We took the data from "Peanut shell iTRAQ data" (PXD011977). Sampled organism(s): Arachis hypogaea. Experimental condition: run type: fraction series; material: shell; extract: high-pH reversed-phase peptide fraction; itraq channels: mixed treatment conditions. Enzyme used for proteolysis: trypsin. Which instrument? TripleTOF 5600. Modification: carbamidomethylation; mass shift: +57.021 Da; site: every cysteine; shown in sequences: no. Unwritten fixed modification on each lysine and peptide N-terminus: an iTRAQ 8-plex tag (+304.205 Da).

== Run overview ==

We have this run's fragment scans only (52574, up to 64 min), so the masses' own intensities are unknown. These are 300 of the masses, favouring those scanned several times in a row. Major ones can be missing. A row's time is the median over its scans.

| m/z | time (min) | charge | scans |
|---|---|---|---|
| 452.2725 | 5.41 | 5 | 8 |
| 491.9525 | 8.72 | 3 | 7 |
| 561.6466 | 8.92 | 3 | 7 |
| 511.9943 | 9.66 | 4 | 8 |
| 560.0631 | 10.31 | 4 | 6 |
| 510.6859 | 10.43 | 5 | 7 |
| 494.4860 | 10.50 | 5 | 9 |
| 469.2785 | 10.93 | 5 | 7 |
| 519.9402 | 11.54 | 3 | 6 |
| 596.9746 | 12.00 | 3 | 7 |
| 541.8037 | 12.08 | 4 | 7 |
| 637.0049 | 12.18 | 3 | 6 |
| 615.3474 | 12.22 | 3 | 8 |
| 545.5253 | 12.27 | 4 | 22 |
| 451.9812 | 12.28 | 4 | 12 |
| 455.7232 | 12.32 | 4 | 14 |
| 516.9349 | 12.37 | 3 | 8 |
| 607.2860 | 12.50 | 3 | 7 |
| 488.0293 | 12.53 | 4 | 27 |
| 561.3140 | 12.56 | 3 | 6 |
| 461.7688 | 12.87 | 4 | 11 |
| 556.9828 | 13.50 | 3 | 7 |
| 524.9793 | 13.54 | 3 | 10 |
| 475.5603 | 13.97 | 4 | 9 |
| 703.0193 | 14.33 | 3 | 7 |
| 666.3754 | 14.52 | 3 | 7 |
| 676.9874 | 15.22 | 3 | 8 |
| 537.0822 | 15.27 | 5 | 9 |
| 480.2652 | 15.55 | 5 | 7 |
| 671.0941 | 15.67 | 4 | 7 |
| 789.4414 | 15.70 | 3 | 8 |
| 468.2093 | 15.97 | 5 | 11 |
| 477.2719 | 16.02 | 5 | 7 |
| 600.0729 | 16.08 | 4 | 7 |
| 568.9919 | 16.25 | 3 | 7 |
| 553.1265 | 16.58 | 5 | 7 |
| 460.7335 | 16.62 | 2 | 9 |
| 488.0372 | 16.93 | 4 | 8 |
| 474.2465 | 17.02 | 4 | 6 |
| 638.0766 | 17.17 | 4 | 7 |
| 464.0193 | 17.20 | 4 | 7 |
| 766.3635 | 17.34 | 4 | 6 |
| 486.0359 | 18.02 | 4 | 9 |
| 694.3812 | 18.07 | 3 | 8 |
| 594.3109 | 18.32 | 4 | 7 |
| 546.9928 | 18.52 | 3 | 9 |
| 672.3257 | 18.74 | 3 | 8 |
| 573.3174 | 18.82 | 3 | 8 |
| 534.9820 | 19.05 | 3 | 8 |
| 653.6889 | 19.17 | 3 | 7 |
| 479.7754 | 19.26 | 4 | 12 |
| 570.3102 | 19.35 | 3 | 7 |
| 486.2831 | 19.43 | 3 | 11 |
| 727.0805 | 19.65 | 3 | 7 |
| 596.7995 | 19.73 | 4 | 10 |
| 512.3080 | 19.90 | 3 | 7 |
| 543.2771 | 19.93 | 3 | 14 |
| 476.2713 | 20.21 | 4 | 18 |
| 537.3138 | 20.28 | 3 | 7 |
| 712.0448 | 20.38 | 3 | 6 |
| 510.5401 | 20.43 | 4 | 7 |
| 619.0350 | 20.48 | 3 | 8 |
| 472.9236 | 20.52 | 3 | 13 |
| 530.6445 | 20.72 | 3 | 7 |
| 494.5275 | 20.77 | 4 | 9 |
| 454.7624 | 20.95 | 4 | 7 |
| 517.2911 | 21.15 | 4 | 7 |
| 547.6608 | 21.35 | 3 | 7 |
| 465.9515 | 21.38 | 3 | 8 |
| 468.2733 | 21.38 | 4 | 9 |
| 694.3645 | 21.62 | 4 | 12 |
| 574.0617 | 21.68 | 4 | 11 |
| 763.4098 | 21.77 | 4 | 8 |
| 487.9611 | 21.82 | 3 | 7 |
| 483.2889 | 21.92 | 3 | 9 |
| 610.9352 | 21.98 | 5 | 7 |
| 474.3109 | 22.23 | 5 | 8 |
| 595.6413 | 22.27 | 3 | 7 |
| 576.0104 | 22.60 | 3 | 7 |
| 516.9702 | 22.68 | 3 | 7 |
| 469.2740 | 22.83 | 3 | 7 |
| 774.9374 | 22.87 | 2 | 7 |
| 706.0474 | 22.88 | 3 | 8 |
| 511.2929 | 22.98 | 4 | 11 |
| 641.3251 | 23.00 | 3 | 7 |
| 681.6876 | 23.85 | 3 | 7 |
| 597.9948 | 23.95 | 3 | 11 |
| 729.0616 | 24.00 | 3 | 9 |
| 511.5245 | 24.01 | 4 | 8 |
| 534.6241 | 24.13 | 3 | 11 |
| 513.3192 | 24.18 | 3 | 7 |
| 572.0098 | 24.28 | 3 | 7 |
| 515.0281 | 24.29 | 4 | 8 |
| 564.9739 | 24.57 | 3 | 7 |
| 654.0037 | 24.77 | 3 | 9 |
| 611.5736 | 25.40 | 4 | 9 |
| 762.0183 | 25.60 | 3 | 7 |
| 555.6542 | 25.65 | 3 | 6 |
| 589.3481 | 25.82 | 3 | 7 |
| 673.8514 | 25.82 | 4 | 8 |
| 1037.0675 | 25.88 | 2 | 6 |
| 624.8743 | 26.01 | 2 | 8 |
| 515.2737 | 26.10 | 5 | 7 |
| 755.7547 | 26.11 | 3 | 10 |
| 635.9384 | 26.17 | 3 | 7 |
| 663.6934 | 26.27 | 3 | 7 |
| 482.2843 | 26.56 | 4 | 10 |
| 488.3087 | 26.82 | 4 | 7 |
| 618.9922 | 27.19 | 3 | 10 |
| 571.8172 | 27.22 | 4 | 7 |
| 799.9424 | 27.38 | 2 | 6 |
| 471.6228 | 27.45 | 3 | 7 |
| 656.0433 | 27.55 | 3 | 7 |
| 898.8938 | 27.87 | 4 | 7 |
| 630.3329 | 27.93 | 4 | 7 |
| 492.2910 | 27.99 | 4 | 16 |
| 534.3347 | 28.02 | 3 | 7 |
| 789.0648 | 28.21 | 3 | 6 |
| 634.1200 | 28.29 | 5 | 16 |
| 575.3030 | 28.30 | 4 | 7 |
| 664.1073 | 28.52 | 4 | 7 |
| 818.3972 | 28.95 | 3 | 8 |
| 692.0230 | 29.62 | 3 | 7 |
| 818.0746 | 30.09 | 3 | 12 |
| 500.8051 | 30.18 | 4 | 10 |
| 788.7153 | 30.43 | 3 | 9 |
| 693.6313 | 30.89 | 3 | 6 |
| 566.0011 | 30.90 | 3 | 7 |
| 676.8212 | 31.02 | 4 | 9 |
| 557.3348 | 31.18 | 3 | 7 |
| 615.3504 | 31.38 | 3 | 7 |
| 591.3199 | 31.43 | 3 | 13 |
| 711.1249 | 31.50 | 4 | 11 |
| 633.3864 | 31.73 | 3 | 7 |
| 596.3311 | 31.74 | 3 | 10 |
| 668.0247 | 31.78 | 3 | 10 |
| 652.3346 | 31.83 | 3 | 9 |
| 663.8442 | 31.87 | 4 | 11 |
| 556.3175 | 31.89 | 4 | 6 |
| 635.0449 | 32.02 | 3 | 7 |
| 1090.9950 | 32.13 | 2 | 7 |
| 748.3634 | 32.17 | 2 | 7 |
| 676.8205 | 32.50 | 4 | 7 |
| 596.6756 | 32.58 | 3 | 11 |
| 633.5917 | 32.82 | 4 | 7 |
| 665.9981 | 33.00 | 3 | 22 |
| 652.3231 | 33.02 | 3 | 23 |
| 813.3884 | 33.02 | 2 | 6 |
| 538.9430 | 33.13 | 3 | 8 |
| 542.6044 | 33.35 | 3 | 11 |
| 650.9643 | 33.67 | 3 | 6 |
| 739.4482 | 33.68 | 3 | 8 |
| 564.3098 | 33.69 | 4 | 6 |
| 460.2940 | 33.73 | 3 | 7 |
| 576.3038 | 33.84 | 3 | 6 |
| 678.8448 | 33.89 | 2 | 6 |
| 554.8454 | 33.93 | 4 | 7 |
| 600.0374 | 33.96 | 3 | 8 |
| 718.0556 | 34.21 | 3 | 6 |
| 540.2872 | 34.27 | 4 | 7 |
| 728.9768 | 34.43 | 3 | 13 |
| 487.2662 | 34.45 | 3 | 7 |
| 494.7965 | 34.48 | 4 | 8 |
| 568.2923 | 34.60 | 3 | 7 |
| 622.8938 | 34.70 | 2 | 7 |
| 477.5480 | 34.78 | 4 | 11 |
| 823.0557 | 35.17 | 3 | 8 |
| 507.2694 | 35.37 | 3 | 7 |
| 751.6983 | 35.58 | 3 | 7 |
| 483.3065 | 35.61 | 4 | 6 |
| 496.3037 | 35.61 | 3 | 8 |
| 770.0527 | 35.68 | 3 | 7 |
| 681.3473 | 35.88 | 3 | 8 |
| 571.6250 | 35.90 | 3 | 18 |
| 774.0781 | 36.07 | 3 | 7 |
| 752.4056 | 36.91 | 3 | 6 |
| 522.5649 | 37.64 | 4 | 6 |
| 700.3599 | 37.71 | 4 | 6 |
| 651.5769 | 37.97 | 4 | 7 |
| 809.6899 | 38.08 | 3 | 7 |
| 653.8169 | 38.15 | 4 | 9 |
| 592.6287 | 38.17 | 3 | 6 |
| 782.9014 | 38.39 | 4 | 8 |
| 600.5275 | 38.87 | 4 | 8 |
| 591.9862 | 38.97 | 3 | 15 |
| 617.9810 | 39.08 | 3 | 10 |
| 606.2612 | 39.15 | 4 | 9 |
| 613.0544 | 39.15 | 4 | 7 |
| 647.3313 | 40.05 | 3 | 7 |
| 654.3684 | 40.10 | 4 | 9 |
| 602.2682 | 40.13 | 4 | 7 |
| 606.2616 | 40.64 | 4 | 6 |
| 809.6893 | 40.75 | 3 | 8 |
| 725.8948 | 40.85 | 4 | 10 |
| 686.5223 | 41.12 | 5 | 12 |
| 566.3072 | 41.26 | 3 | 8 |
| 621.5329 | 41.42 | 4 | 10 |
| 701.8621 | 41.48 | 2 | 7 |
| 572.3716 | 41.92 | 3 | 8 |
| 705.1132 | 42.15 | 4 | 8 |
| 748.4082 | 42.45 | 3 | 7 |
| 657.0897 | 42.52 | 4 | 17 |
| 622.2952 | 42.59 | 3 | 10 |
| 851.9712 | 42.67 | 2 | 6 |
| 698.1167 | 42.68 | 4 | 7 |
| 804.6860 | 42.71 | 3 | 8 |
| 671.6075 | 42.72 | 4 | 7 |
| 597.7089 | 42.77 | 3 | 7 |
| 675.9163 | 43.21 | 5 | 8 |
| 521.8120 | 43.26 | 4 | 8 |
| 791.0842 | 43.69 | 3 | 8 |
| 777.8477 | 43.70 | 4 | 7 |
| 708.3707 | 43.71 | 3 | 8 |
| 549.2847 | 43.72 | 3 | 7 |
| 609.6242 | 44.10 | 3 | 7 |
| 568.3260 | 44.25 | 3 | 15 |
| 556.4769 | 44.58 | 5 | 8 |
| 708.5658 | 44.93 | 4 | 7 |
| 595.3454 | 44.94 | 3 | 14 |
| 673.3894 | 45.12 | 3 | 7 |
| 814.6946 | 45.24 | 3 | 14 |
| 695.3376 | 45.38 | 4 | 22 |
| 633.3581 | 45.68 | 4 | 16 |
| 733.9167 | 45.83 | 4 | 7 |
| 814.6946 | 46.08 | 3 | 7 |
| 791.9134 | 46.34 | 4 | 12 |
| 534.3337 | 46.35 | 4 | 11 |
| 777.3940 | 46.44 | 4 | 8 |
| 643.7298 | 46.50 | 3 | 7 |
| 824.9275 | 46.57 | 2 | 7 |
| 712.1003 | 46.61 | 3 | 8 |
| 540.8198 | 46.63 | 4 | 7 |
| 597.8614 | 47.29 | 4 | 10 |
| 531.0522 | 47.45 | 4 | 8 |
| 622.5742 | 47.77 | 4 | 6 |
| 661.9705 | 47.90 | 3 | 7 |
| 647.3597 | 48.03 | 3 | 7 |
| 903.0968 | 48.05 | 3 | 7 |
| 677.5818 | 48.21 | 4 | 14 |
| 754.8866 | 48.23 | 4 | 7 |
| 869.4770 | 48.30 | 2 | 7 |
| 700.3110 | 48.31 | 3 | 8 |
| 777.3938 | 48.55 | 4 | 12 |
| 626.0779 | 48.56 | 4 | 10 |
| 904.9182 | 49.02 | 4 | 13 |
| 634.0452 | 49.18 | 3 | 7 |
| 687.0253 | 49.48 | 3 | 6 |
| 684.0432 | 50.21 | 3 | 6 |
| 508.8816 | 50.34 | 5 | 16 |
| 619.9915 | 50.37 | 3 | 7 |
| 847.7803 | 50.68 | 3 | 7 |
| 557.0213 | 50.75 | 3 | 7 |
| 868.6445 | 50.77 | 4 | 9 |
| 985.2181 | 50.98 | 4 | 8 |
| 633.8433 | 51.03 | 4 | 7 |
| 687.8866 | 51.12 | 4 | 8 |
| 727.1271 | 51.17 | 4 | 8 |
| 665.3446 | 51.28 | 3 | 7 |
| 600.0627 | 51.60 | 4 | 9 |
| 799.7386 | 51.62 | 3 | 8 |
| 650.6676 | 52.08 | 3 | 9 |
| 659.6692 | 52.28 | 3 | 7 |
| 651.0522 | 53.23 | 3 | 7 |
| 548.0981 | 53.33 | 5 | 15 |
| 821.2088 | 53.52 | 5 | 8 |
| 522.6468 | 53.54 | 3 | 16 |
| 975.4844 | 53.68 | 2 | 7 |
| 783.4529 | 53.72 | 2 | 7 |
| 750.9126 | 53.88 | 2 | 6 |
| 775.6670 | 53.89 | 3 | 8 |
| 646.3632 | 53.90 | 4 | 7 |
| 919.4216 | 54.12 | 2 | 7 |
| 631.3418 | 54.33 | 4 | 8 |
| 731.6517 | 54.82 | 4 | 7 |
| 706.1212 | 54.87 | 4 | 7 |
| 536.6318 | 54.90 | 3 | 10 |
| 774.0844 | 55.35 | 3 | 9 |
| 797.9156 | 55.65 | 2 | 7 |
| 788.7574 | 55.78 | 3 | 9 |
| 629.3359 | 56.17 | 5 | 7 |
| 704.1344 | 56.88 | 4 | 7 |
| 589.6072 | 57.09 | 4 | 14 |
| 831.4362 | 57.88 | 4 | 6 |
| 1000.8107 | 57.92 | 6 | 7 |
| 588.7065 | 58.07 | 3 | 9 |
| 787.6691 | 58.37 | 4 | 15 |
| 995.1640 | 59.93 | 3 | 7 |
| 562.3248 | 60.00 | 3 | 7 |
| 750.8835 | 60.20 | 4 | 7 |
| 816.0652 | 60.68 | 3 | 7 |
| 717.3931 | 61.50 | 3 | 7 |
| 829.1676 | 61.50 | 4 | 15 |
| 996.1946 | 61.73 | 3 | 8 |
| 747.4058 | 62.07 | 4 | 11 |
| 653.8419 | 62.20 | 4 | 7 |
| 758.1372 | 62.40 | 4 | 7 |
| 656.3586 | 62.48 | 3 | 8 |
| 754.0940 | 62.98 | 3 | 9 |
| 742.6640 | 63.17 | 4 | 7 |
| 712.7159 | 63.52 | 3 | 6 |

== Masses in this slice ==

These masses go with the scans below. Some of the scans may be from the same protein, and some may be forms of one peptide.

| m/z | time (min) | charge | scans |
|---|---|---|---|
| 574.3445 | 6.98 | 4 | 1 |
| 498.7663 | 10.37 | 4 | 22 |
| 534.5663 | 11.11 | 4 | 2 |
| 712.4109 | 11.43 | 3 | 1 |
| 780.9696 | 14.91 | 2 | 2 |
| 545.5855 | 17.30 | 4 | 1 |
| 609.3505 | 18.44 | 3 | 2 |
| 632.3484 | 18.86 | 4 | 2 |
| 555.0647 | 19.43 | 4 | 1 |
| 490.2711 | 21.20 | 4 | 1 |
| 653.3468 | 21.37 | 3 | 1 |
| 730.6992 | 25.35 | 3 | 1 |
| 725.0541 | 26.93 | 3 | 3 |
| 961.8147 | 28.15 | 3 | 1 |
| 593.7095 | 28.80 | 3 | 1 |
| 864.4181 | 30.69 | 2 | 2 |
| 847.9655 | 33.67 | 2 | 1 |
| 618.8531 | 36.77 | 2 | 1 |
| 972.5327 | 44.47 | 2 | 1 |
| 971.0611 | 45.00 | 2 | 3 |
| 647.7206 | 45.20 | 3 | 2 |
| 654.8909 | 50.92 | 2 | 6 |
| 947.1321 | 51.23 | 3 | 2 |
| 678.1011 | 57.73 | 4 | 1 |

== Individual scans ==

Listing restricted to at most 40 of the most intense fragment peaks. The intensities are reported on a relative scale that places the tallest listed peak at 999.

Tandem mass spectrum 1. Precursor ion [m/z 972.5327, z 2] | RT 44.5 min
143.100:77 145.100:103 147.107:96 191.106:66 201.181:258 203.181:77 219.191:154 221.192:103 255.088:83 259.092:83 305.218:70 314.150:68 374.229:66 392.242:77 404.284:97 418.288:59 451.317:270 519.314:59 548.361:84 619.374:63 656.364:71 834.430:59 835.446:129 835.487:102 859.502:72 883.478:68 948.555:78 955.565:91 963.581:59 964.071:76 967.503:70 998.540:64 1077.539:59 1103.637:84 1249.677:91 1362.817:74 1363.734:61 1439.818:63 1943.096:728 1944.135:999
Peptide candidates:
#1 SLNTDILMGLMK | 90%
Protein: RNA helicase (Ahy_B03g061830, A0A444ZS48)
Peak labels:
mz,ion
451.317,y1
835.446,b5
1249.677,b9
392.242,b1
1439.818,y10
619.374,b3

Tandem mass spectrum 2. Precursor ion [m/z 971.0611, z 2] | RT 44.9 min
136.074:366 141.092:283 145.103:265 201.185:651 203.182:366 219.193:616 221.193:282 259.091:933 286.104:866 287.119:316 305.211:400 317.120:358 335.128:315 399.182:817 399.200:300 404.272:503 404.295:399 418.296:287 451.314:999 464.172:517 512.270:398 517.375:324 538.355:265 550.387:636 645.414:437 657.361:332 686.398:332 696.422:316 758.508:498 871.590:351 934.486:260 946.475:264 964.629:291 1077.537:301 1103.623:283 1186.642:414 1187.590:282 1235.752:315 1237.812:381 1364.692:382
Peptide candidates:
#1 VIQLIYNAGDVK | 90%
Protein: Nudix hydrolase domain-containing protein (Ahy_A04g021623, A0A445DL13)
Peak labels:
mz,ion
451.314,y1
550.387,y2
758.508,b4
645.414,b3
305.211,whole tag
136.074,imm(Y)
871.590,b5

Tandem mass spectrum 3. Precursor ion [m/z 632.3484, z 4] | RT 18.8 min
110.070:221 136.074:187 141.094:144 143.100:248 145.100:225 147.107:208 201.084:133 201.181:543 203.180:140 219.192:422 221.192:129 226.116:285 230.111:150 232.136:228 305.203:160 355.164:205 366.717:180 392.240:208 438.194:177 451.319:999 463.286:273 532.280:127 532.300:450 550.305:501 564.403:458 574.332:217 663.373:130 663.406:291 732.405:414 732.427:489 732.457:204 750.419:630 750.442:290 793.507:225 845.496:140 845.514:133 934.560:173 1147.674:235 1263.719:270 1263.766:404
Peptide candidates:
#1 SASLSLAESTQPQETQLK | 99%
Protein: Outer envelope protein 80, chloroplastic (Ahy_B07g087615, A0A444YCL4)
Peak labels:
mz,ion
451.319,y1
750.419,b5
550.305,b3
732.427,b5-H2O
564.403,y2
532.300,b3-H2O
732.405,y10²⁺
663.406,b4
463.286,b2
1147.674,y7
793.507,y4
574.332,y7²⁺
392.240,b1
355.164,int. PQE
934.560,b7
230.111,int. TQ
845.496,b6-H2O

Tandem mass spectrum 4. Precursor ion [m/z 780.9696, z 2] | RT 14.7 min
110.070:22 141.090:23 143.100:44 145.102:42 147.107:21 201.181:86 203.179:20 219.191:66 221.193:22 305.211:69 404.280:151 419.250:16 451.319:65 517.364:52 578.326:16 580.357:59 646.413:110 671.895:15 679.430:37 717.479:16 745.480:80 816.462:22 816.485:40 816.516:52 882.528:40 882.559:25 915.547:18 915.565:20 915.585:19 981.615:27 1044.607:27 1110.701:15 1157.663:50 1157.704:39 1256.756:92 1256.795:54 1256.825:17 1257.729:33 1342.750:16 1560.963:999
Peptide candidates:
#1 VLEVHVEK | 99%
Protein: Uncharacterized protein (Ahy_A02g009494, A0A445EH67)
Peak labels:
mz,ion
1560.963,precursor
404.280,b1
646.413,b3
745.480,b4
305.211,whole tag
451.319,y1
580.357,y2
517.364,b2
1157.663,y7
816.485,y4
882.528,b5
679.430,y3
1044.607,y6
981.615,b6
110.070,imm(H)
915.565,y5
717.479,a4

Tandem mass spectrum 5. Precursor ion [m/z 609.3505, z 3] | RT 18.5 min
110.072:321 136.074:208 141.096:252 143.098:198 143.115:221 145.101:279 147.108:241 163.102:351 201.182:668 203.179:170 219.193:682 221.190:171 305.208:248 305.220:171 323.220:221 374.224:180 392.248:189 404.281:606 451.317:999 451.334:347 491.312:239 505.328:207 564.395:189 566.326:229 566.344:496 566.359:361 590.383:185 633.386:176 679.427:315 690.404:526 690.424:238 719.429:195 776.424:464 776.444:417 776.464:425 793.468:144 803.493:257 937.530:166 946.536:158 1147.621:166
Peptide candidates:
#1 VSVEGLGSGGIDK | 99%
Protein: Nucleoporin Nup133/Nup155-like N-terminal domain-containing protein (Ahy_A07g031076, A0A445C2T7)
Peak labels:
mz,ion
451.317,y1
404.281,b1
566.344,y2
776.444,b5
679.427,y3
491.312,b2
719.429,b4
590.383,b3
937.530,y7
1147.621,b10
946.536,b7
793.468,y5

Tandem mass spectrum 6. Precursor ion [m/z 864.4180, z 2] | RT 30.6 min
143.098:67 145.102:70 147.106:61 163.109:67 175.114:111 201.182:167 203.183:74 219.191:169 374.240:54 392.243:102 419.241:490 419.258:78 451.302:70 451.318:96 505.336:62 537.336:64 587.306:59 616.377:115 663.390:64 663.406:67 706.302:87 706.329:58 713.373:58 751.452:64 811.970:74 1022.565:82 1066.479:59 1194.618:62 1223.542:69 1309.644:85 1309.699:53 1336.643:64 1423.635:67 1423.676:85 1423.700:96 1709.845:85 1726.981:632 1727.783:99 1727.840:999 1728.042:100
Peptide candidates:
#1 SISAPFDGDDPFR | 99%
Protein: Bifunctional fucokinase/fucose pyrophosphorylase (Ahy_B06g081514, A0A444YLC5)
Peak labels:
mz,ion
419.241,y3
392.243,b1
706.302,y6
1309.644,b10
1022.565,b7
1223.542,y11
663.406,b4
1336.643,y12
1194.618,b9
505.336,b2

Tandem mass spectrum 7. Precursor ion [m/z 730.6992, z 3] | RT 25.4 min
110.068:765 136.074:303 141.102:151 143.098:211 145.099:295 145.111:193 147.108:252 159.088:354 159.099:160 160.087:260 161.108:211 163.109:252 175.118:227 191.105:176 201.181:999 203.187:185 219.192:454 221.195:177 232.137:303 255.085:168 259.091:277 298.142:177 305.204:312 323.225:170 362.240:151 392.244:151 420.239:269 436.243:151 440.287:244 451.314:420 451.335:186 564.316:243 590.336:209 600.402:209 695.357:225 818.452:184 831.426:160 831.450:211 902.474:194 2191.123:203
Peptide candidates:
#1 MQMVGWNHAASVVAGDGR | 90%
Protein: Mitochondrial adenine nucleotide transporter (Ahy_B06g081417, A0A444YKZ2)
Peak labels:
mz,ion
232.137,y2
564.316,b2
175.118,y1
695.357,b3
902.474,y10
831.426,y9

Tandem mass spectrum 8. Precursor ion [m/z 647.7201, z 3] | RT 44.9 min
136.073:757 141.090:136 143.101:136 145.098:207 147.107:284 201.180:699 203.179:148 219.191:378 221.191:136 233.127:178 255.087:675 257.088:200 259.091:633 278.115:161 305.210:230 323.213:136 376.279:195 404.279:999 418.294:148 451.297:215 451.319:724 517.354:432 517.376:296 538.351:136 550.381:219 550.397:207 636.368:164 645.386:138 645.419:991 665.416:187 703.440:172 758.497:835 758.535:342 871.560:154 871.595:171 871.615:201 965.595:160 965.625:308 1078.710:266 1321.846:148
Same neutral mass as scan 2, in a different charge state and at about the same time. Shared peaks include that scan's b3, b4, b5, y1 and y2.
Peptide candidates:
#1 VIQLIYNAGDVK | 99%
Protein: Nudix hydrolase domain-containing protein (Ahy_A04g021623, A0A445DL13)
Peak labels:
mz,ion
404.279,b1
645.419,b3
758.497,b4
136.073,imm(Y)
451.319,y1
305.210,whole tag
550.381,y2
665.416,y3
871.595,b5

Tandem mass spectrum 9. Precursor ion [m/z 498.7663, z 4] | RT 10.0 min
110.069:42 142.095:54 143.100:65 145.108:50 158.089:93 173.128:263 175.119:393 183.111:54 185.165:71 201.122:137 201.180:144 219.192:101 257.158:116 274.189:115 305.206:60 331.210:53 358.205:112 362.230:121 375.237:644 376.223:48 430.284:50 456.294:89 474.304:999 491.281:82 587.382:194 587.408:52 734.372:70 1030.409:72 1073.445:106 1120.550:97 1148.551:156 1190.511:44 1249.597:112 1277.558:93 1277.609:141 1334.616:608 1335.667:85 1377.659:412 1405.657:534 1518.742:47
Peptide candidates: unidentified

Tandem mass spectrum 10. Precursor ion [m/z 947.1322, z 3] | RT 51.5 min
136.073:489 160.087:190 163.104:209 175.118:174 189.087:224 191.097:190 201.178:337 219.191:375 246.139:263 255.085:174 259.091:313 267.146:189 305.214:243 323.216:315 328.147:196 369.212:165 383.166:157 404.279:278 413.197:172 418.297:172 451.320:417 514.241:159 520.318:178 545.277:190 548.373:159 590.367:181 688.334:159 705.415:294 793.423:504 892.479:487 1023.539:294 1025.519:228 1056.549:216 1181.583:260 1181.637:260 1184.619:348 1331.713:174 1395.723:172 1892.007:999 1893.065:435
Peptide candidates:
#1 TAIDSYTQFIDVGTMVSPTVYAR | 90%
Protein: a variant or close relative of non-specific serine/threonine protein kinase (Ahy_A08g039125, A0A445BVR8)
Peak labels:
mz,ion
793.423,y7
136.073,imm(Y)
892.479,y8
1184.619,b8
705.415,b4
1023.539,y9
246.139,y4-NH3²⁺
1181.583,y11
305.214,whole tag
1056.549,b7
175.118,y1

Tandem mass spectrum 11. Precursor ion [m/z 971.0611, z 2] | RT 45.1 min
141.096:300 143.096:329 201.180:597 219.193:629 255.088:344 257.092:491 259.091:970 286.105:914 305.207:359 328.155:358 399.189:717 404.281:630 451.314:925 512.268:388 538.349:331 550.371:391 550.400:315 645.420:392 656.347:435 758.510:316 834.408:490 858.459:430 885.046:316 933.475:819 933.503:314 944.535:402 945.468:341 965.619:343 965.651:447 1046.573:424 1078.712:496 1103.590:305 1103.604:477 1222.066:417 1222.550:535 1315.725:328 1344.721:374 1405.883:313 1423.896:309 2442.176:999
The same precursor as scan 2 and at about the same time. Recurring here: that scan's b3, b4 and y1.
Peptide candidates:
#1 VIQLIYNAGDVK | 90%
Protein: Nudix hydrolase domain-containing protein (Ahy_A04g021623, A0A445DL13)
Peak labels:
mz,ion
451.314,y1
404.281,b1
645.420,b3
758.510,b4

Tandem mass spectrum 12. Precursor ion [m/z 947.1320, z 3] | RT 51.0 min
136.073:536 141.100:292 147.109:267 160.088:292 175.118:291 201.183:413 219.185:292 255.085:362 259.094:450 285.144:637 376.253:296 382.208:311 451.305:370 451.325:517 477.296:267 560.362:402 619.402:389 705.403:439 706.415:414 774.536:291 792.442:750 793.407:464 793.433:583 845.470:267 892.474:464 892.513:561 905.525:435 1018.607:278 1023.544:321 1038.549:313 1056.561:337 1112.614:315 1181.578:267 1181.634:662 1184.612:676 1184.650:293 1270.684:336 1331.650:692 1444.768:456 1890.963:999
The same precursor as scan 10. Shared peaks include scan 10's b4, b7, b8, y1, y7, y8, y9 and y11.
Peptide candidates:
#1 TAIDSYTQFIDVGTMVSPTVYAR | 99%
Protein: a variant or close relative of non-specific serine/threonine protein kinase (Ahy_A08g039125, A0A445BVR8)
Peak labels:
mz,ion
792.442,b5
1184.612,b8
793.433,y7
136.073,imm(Y)
892.474,y8
1444.768,b10
705.403,b4
1056.561,b7
1023.544,y9
1038.549,b7-H2O
175.118,y1
477.296,b2
1181.578,y11

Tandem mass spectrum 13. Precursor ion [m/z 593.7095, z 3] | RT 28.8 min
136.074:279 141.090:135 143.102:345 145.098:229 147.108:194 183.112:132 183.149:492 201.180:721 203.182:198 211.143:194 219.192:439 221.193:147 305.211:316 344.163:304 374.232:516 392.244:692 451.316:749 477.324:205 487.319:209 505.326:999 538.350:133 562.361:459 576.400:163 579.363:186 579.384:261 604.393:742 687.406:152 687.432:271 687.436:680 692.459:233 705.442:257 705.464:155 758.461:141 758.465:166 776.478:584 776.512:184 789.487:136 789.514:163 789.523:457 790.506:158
Peptide candidates:
#1 SLVTALTPLQK | 99%
Protein: non-specific serine/threonine protein kinase (Ahy_A08g039125, A0A445BVR8)
Peak labels:
mz,ion
505.326,b2
451.316,y1
604.393,b3
392.244,b1
687.436,b4-H2O
776.478,b5
183.149,int. PL-CO
305.211,whole tag
705.442,b4
692.459,y3
487.319,b2-H2O
211.143,int. PL
579.363,y8-H2O²⁺
758.465,b5-H2O
789.514,y4
576.400,a3

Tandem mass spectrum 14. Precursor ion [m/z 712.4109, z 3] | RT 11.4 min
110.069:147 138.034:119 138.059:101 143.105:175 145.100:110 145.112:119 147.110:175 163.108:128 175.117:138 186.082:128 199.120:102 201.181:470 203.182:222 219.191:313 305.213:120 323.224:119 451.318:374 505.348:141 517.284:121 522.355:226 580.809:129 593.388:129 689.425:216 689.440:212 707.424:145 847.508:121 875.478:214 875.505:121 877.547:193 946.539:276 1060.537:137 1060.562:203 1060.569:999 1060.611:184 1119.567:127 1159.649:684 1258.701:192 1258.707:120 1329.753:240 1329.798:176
Peptide candidates:
#1 RIN[+0.9840]GEANVVAVNAAK | 90%
#2 R[+0.9840]INGEANVVAVNAAK | 10%
Protein: NAD-dependent epimerase/dehydratase domain-containing protein (Ahy_Scaffold1g107400, A0A444WVP5)
Peak labels under the best match:
mz,ion
1060.569,b7
1159.649,b8
451.318,y1
946.539,b6
1329.753,b10
522.355,y2
689.425,b3
875.478,b5
877.547,y6
707.424,y4
593.388,y3
1258.707,b9
305.213,whole tag

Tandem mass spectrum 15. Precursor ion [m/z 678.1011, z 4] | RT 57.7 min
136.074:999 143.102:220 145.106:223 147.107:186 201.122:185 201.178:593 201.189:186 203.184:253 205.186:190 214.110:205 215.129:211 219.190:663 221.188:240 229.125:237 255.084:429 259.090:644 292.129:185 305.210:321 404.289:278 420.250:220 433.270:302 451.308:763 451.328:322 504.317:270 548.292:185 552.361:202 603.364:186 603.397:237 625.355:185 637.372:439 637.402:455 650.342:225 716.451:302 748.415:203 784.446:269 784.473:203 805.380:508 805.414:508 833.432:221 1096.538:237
Peptide candidates:
#1 DAGEAGYQMLQSIGSLFGEK | 90%
Protein: Uncharacterized protein (Ahy_B10g100672, A0A444WXF9)
Peak labels:
mz,ion
136.074,imm(Y)
451.308,y1
805.414,b6
637.372,y3
305.210,whole tag
784.446,y4
1096.538,b8
292.129,int. AGY
548.292,b3

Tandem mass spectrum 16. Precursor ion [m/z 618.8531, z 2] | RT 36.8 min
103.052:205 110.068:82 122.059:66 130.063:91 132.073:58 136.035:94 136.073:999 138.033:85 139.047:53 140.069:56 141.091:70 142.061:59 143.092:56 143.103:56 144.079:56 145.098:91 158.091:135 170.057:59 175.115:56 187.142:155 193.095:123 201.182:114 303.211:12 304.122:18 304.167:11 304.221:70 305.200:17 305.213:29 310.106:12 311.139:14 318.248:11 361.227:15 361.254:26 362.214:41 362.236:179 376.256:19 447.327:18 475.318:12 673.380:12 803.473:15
Peptide candidates: no confident match

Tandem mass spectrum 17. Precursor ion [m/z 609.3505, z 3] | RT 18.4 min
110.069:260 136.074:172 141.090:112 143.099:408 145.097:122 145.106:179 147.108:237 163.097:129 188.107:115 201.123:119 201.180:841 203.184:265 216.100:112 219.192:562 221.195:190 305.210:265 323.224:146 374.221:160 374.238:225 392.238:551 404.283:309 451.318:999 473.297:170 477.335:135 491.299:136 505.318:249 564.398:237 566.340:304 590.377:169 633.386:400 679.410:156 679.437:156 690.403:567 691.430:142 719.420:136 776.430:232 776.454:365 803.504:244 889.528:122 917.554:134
The same precursor as scan 5 and at about the same time. Shared peaks include that scan's b1, b3, b4, b5, y1, y2 and y3.
Peptide candidates:
#1 VSVEGLGSGGIDK | 98%
Protein: Nucleoporin Nup133/Nup155-like N-terminal domain-containing protein (Ahy_A07g031076, A0A445C2T7)
Peak labels:
mz,ion
451.318,y1
776.454,b5
404.283,b1
566.340,y2
305.210,whole tag
473.297,b2-H2O
590.377,b3
679.437,y3
691.430,a4
719.420,b4
889.528,b6

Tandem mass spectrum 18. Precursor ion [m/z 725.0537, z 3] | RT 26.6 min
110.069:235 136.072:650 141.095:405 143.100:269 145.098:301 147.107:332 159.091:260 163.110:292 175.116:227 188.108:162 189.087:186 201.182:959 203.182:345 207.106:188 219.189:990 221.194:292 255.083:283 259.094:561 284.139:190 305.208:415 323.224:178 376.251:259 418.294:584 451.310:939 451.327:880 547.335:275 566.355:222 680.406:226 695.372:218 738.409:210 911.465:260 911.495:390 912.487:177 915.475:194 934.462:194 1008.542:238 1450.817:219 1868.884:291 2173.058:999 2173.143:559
Peptide candidates:
#1 INYTDPWIQGDDK | 40%
Protein: Outer envelope protein 80, chloroplastic (Ahy_B07g087615, A0A444YCL4), if the peptide is right
Peak labels:
mz,ion
451.310,y1
136.072,imm(Y)
418.294,b1
305.208,whole tag
159.091,imm(W)
911.465,b5
1008.542,b6
566.355,y2

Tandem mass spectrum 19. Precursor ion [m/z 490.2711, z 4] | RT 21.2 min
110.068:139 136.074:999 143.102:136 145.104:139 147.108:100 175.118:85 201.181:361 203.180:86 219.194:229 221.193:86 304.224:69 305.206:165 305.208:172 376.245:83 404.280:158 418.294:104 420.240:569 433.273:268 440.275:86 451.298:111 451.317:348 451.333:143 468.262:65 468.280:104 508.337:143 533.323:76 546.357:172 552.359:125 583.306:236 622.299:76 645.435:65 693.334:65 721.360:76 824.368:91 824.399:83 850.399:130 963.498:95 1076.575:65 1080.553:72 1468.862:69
Peptide candidates:
#1 DYPTAIDYYTK | 98%
Protein: non-specific serine/threonine protein kinase (Ahy_A08g039125, A0A445BVR8)
Peak labels:
mz,ion
136.074,imm(Y)
420.240,b1
451.317,y1
583.306,b2
552.359,y2
1080.553,b7

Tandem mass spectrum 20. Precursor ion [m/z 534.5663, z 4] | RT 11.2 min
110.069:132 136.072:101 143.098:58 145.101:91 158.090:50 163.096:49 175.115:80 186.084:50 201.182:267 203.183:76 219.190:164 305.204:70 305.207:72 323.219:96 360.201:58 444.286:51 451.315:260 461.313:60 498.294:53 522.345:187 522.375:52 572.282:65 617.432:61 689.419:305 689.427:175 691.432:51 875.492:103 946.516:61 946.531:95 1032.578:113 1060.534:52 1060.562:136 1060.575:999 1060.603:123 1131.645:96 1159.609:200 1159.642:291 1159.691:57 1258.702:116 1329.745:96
The same neutral mass as scan 14, in a different charge state and at about the same time. Shared peaks include scan 14's b3, b5, b6, b7, b8, b9, b10 and y1.
Peptide candidates:
#1 RIN[+0.9840]GEANVVAVNAAK | 95%
Protein: NAD-dependent epimerase/dehydratase domain-containing protein (Ahy_Scaffold1g107400, A0A444WVP5)
Peak labels:
mz,ion
1060.575,b7
1159.642,b8
451.315,y1
689.427,b3
1258.702,b9
1032.578,a7
875.492,b5
1131.645,a8
1329.745,b10
946.531,b6
461.313,b1

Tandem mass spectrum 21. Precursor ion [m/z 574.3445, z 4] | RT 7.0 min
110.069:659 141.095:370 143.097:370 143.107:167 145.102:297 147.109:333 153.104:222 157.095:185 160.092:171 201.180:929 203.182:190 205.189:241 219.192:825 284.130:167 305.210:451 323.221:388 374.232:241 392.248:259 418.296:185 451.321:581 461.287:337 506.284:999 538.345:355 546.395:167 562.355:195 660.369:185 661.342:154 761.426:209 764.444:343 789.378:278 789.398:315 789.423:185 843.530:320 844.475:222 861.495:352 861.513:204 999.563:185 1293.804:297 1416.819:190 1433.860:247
Peptide candidates:
#1 SNPGEVIKPGQQK | 99%
Protein: Uncharacterized protein (Ahy_A02g009494, A0A445EH67)
Peak labels:
mz,ion
506.284,b2
451.321,y1
764.444,y4
789.398,b5
1293.804,y6
392.248,b1
1433.860,b8
844.475,y5-NH3
861.513,y5
562.355,y2-NH3
1416.819,b8-NH3
660.369,b4

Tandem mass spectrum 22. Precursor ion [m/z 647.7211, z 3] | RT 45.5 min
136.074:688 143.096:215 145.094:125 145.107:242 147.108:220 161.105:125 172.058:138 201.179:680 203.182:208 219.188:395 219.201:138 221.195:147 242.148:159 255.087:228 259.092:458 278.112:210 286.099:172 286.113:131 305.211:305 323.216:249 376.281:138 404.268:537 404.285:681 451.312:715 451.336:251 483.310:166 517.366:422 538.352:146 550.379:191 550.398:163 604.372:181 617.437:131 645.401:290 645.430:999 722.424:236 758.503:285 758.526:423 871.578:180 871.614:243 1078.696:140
The same precursor as scan 8. The peaks in common include that scan's b1, b3, b4, b5, y1 and y2.
Peptide candidates:
#1 VIQLIYNAGDVK | 99%
Protein: Nudix hydrolase domain-containing protein (Ahy_A04g021623, A0A445DL13)
Peak labels:
mz,ion
645.430,b3
451.312,y1
136.074,imm(Y)
404.285,b1
517.366,b2
305.211,whole tag
758.503,b4
722.424,y4
550.379,y2
871.578,b5
376.281,a1
617.437,a3

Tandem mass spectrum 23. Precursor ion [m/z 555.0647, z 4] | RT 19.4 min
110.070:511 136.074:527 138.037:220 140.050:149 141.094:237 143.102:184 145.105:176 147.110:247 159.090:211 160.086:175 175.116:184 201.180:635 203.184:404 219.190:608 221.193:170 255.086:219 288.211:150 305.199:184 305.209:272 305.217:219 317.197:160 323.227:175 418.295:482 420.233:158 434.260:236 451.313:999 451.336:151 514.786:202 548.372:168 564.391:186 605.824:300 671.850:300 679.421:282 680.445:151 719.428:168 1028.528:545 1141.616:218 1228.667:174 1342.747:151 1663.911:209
Peptide candidates:
#1 LATEGHDLSNPVDLK | 99%
Protein: GAGA-binding transcriptional activator (Ahy_A06g026259, A0A445CJZ6)
Peak labels:
mz,ion
451.313,y1
1028.528,b7
110.070,imm(H)
418.295,b1
671.850,b10²⁺
605.824,b9-H2O²⁺
679.421,y3
1141.616,b8
564.391,y2
1228.667,b9
719.428,b4

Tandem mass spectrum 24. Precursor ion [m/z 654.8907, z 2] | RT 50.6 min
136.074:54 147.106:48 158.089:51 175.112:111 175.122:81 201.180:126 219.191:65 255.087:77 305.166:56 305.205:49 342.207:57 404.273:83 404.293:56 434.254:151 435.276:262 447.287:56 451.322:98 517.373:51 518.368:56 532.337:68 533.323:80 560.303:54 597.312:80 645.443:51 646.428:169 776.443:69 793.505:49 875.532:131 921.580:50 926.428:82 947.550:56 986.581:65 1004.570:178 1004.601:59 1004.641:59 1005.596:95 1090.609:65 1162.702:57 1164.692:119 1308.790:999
Peptide candidates: unidentified

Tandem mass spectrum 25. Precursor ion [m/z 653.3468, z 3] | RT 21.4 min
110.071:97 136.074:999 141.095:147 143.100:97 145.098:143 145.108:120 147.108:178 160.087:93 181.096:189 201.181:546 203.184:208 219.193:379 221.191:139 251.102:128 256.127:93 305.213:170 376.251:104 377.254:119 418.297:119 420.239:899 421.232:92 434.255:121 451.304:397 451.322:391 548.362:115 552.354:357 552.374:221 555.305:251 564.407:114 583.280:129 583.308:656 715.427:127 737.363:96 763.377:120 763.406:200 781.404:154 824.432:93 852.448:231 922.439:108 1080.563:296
The same neutral mass as scan 19, at another charge and at about the same time. Recurring here: that scan's b1, b2, b7 and y1.
Peptide candidates:
#1 DYPTAIDYYTK | 99%
Protein: non-specific serine/threonine protein kinase (Ahy_A08g039125, A0A445BVR8)
Peak labels:
mz,ion
136.074,imm(Y)
420.239,b1
583.308,b2
451.322,y1
1080.563,b7
555.305,a2
852.448,b5
552.374,y2
763.406,b4-H2O
305.213,whole tag
781.404,b4
715.427,y3

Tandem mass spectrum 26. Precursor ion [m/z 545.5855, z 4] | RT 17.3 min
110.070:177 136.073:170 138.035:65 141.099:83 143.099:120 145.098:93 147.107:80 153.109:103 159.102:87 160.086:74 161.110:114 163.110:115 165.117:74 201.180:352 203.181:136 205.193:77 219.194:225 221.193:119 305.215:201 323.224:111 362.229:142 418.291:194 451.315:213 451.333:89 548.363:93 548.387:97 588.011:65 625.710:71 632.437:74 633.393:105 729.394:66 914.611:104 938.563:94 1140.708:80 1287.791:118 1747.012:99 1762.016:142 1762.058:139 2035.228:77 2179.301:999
Peptide candidates:
#1 ITGGIEFSRPIRPK | 90%
Protein: Outer envelope protein 80, chloroplastic (Ahy_B07g087615, A0A444YCL4)
Peak labels:
mz,ion
2179.301,precursor
451.315,y1
418.291,b1
1762.016,y13
1287.791,y8-NH3
633.393,b4
914.611,y5
548.363,y2
1140.708,y7-NH3
588.011,y13³⁺

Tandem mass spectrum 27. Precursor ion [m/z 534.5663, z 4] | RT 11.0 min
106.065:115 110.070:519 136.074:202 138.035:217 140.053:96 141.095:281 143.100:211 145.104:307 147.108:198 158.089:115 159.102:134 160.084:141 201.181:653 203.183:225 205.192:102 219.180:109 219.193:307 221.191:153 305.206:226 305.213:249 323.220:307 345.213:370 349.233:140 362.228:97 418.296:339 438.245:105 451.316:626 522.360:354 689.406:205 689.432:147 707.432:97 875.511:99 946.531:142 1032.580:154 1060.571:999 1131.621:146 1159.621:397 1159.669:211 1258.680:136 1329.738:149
Same precursor as scan 20 and at about the same time. Shared peaks include scan 20's b3, b6, b7, b8, b10 and y1.
Peptide candidates:
#1 RIN[+0.9840]GEANVVAVNAAK | 98%
Protein: NAD-dependent epimerase/dehydratase domain-containing protein (Ahy_Scaffold1g107400, A0A444WVP5)
Peak labels:
mz,ion
1060.571,b7
451.316,y1
1159.621,b8
345.213,b3²⁺
522.360,y2
305.213,whole tag
1329.738,b10
689.432,b3
946.531,b6
438.245,b5²⁺
707.432,y4

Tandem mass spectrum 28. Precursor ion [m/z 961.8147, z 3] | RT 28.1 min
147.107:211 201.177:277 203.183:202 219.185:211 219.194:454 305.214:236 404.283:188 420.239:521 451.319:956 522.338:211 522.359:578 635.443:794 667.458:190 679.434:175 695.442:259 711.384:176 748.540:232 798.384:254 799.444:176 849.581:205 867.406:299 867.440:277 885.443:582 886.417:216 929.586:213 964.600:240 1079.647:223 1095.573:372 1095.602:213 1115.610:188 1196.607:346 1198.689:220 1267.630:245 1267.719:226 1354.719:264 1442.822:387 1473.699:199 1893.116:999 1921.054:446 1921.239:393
Peptide candidates:
#1 DQYSSPLTASGNNYDDTLLAK as its M+2 isotope | 50%
#2 DQYSSPLTASGN[+0.9840]NYDDTLLAK as its M+1 isotope | 25%
#3 DQYSSPLTASGNN[+0.9840]YDDTLLAK as its M+1 isotope | 20%
Protein: Outer envelope protein 80, chloroplastic (Ahy_B07g087615, A0A444YCL4)
Peak labels under the best match:
mz,ion
451.319,y1
635.443,y3
885.443,b5
522.359,y2
420.239,b1
1095.573,b7
1196.607,b8
867.406,b5-H2O
798.384,b4
1267.630,b9
964.600,y6
305.214,whole tag
849.581,y5

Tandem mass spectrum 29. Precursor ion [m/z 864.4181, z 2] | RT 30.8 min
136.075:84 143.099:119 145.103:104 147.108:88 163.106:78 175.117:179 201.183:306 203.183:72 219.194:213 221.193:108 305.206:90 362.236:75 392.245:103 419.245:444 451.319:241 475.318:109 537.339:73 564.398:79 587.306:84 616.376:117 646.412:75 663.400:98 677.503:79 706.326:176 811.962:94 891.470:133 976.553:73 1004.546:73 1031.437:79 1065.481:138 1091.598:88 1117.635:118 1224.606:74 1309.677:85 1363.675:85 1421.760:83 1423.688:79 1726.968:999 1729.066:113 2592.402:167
The same precursor as scan 6 and at about the same time. Recurring here: scan 6's b1, b4 and y3.
Peptide candidates:
#1 SISAPFDGDDPFR | 90%
Protein: Bifunctional fucokinase/fucose pyrophosphorylase (Ahy_B06g081514, A0A444YLC5)
Peak labels:
mz,ion
419.245,y3
175.117,y1
706.326,y6
1065.481,y9
392.245,b1
663.400,b4
1004.546,b7-H2O

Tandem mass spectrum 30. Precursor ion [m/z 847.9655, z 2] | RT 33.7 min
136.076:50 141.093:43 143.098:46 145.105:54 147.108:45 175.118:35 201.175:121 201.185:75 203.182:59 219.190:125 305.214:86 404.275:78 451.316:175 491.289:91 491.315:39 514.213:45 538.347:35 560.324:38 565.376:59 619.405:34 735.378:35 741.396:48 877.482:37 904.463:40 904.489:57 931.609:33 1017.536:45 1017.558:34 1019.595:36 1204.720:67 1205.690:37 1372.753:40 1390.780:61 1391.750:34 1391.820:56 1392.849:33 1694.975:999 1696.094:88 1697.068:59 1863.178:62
Peptide candidates:
#1 WSYYLINK | 85%
Protein: Nudix hydrolase domain-containing protein (Ahy_A04g021623, A0A445DL13)
Peak labels:
mz,ion
1694.975,precursor
451.316,y1
491.289,b1
305.214,whole tag
136.076,imm(Y)
741.396,b3
1017.536,b5
904.463,b4
560.324,b2-H2O

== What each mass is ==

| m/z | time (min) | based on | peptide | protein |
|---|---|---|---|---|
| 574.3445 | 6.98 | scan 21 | SNPGEVIKPGQQK | Uncharacterized protein (A0A445EH67) |
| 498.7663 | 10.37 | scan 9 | unassigned | - |
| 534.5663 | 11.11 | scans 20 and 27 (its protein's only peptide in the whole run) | RIN[+0.9840]GEANVVAVNAAK | NAD-dependent epimerase/dehydratase domain-containing protein (A0A444WVP5) (rests on one peptide) |
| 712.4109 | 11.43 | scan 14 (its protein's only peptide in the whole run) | RIN[+0.9840]GEANVVAVNAAK (site uncertain) | NAD-dependent epimerase/dehydratase domain-containing protein (A0A444WVP5) (rests on one peptide) |
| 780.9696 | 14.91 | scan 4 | VLEVHVEK | Uncharacterized protein (A0A445EH67) |
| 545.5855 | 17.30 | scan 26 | ITGGIEFSRPIRPK | Outer envelope protein 80, chloroplastic (A0A444YCL4) |
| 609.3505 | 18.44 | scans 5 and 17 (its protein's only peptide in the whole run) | VSVEGLGSGGIDK | Nucleoporin Nup133/Nup155-like N-terminal domain-containing protein (A0A445C2T7) (rests on one peptide) |
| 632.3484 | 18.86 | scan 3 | SASLSLAESTQPQETQLK | Outer envelope protein 80, chloroplastic (A0A444YCL4) |
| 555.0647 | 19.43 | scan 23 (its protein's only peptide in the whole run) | LATEGHDLSNPVDLK | GAGA-binding transcriptional activator (A0A445CJZ6) (rests on one peptide) |
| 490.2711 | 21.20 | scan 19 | DYPTAIDYYTK | non-specific serine/threonine protein kinase (A0A445BVR8) |
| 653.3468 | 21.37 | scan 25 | DYPTAIDYYTK | non-specific serine/threonine protein kinase (A0A445BVR8) |
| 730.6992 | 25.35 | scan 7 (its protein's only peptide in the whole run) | MQMVGWNHAASVVAGDGR | Mitochondrial adenine nucleotide transporter (A0A444YKZ2) (rests on one peptide) |
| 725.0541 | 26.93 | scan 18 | INYTDPWIQGDDK (only a guess) | Outer envelope protein 80, chloroplastic (A0A444YCL4), if the peptide is right |
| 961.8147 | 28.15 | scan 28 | DQYSSPLTASGNNYDDTLLAK as its M+2 isotope (uncertain) | Outer envelope protein 80, chloroplastic (A0A444YCL4) |
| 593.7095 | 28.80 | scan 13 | SLVTALTPLQK | non-specific serine/threonine protein kinase (A0A445BVR8) |
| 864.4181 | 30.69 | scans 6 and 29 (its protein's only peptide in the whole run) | SISAPFDGDDPFR | Bifunctional fucokinase/fucose pyrophosphorylase (A0A444YLC5) (rests on one peptide) |
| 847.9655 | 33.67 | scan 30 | WSYYLINK | Nudix hydrolase domain-containing protein (A0A445DL13) |
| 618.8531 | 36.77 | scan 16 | unassigned | - |
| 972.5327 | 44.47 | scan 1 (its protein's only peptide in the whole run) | SLNTDILMGLMK | RNA helicase (A0A444ZS48) (rests on one peptide) |
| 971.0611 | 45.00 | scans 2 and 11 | VIQLIYNAGDVK | Nudix hydrolase domain-containing protein (A0A445DL13) |
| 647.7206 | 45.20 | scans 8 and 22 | VIQLIYNAGDVK | Nudix hydrolase domain-containing protein (A0A445DL13) |
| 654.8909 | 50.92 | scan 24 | unassigned | - |
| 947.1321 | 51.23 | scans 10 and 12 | TAIDSYTQFIDVGTMVSPTVYAR | a variant or close relative of non-specific serine/threonine protein kinase (A0A445BVR8) |
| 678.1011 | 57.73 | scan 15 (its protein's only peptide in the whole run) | DAGEAGYQMLQSIGSLFGEK | Uncharacterized protein (A0A444WXF9) (rests on one peptide) |

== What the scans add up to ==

- Scans 2, 8, 11, 22 and 30: 2 peptides of Nudix hydrolase domain-containing protein (Ahy_A04g021623, A0A445DL13). These scans cover residues 278-285 and 522-533 of its 798 residues.
- Scans 3, 26 and 28: 3 peptides of Outer envelope protein 80, chloroplastic (Ahy_B07g087615, A0A444YCL4). These scans cover residues 75-92, 446-459 and 484-504 of its 681 residues. Scan 18 may belong here too.
- Scans 4 and 21: 2 peptides of Uncharacterized protein (Ahy_A02g009494, A0A445EH67). These scans cover residues 242-249 and 324-336 of its 440 residues.
- Scans 10, 12, 13, 19 and 25: 3 peptides of non-specific serine/threonine protein kinase (Ahy_A08g039125, A0A445BVR8) or of its close relatives.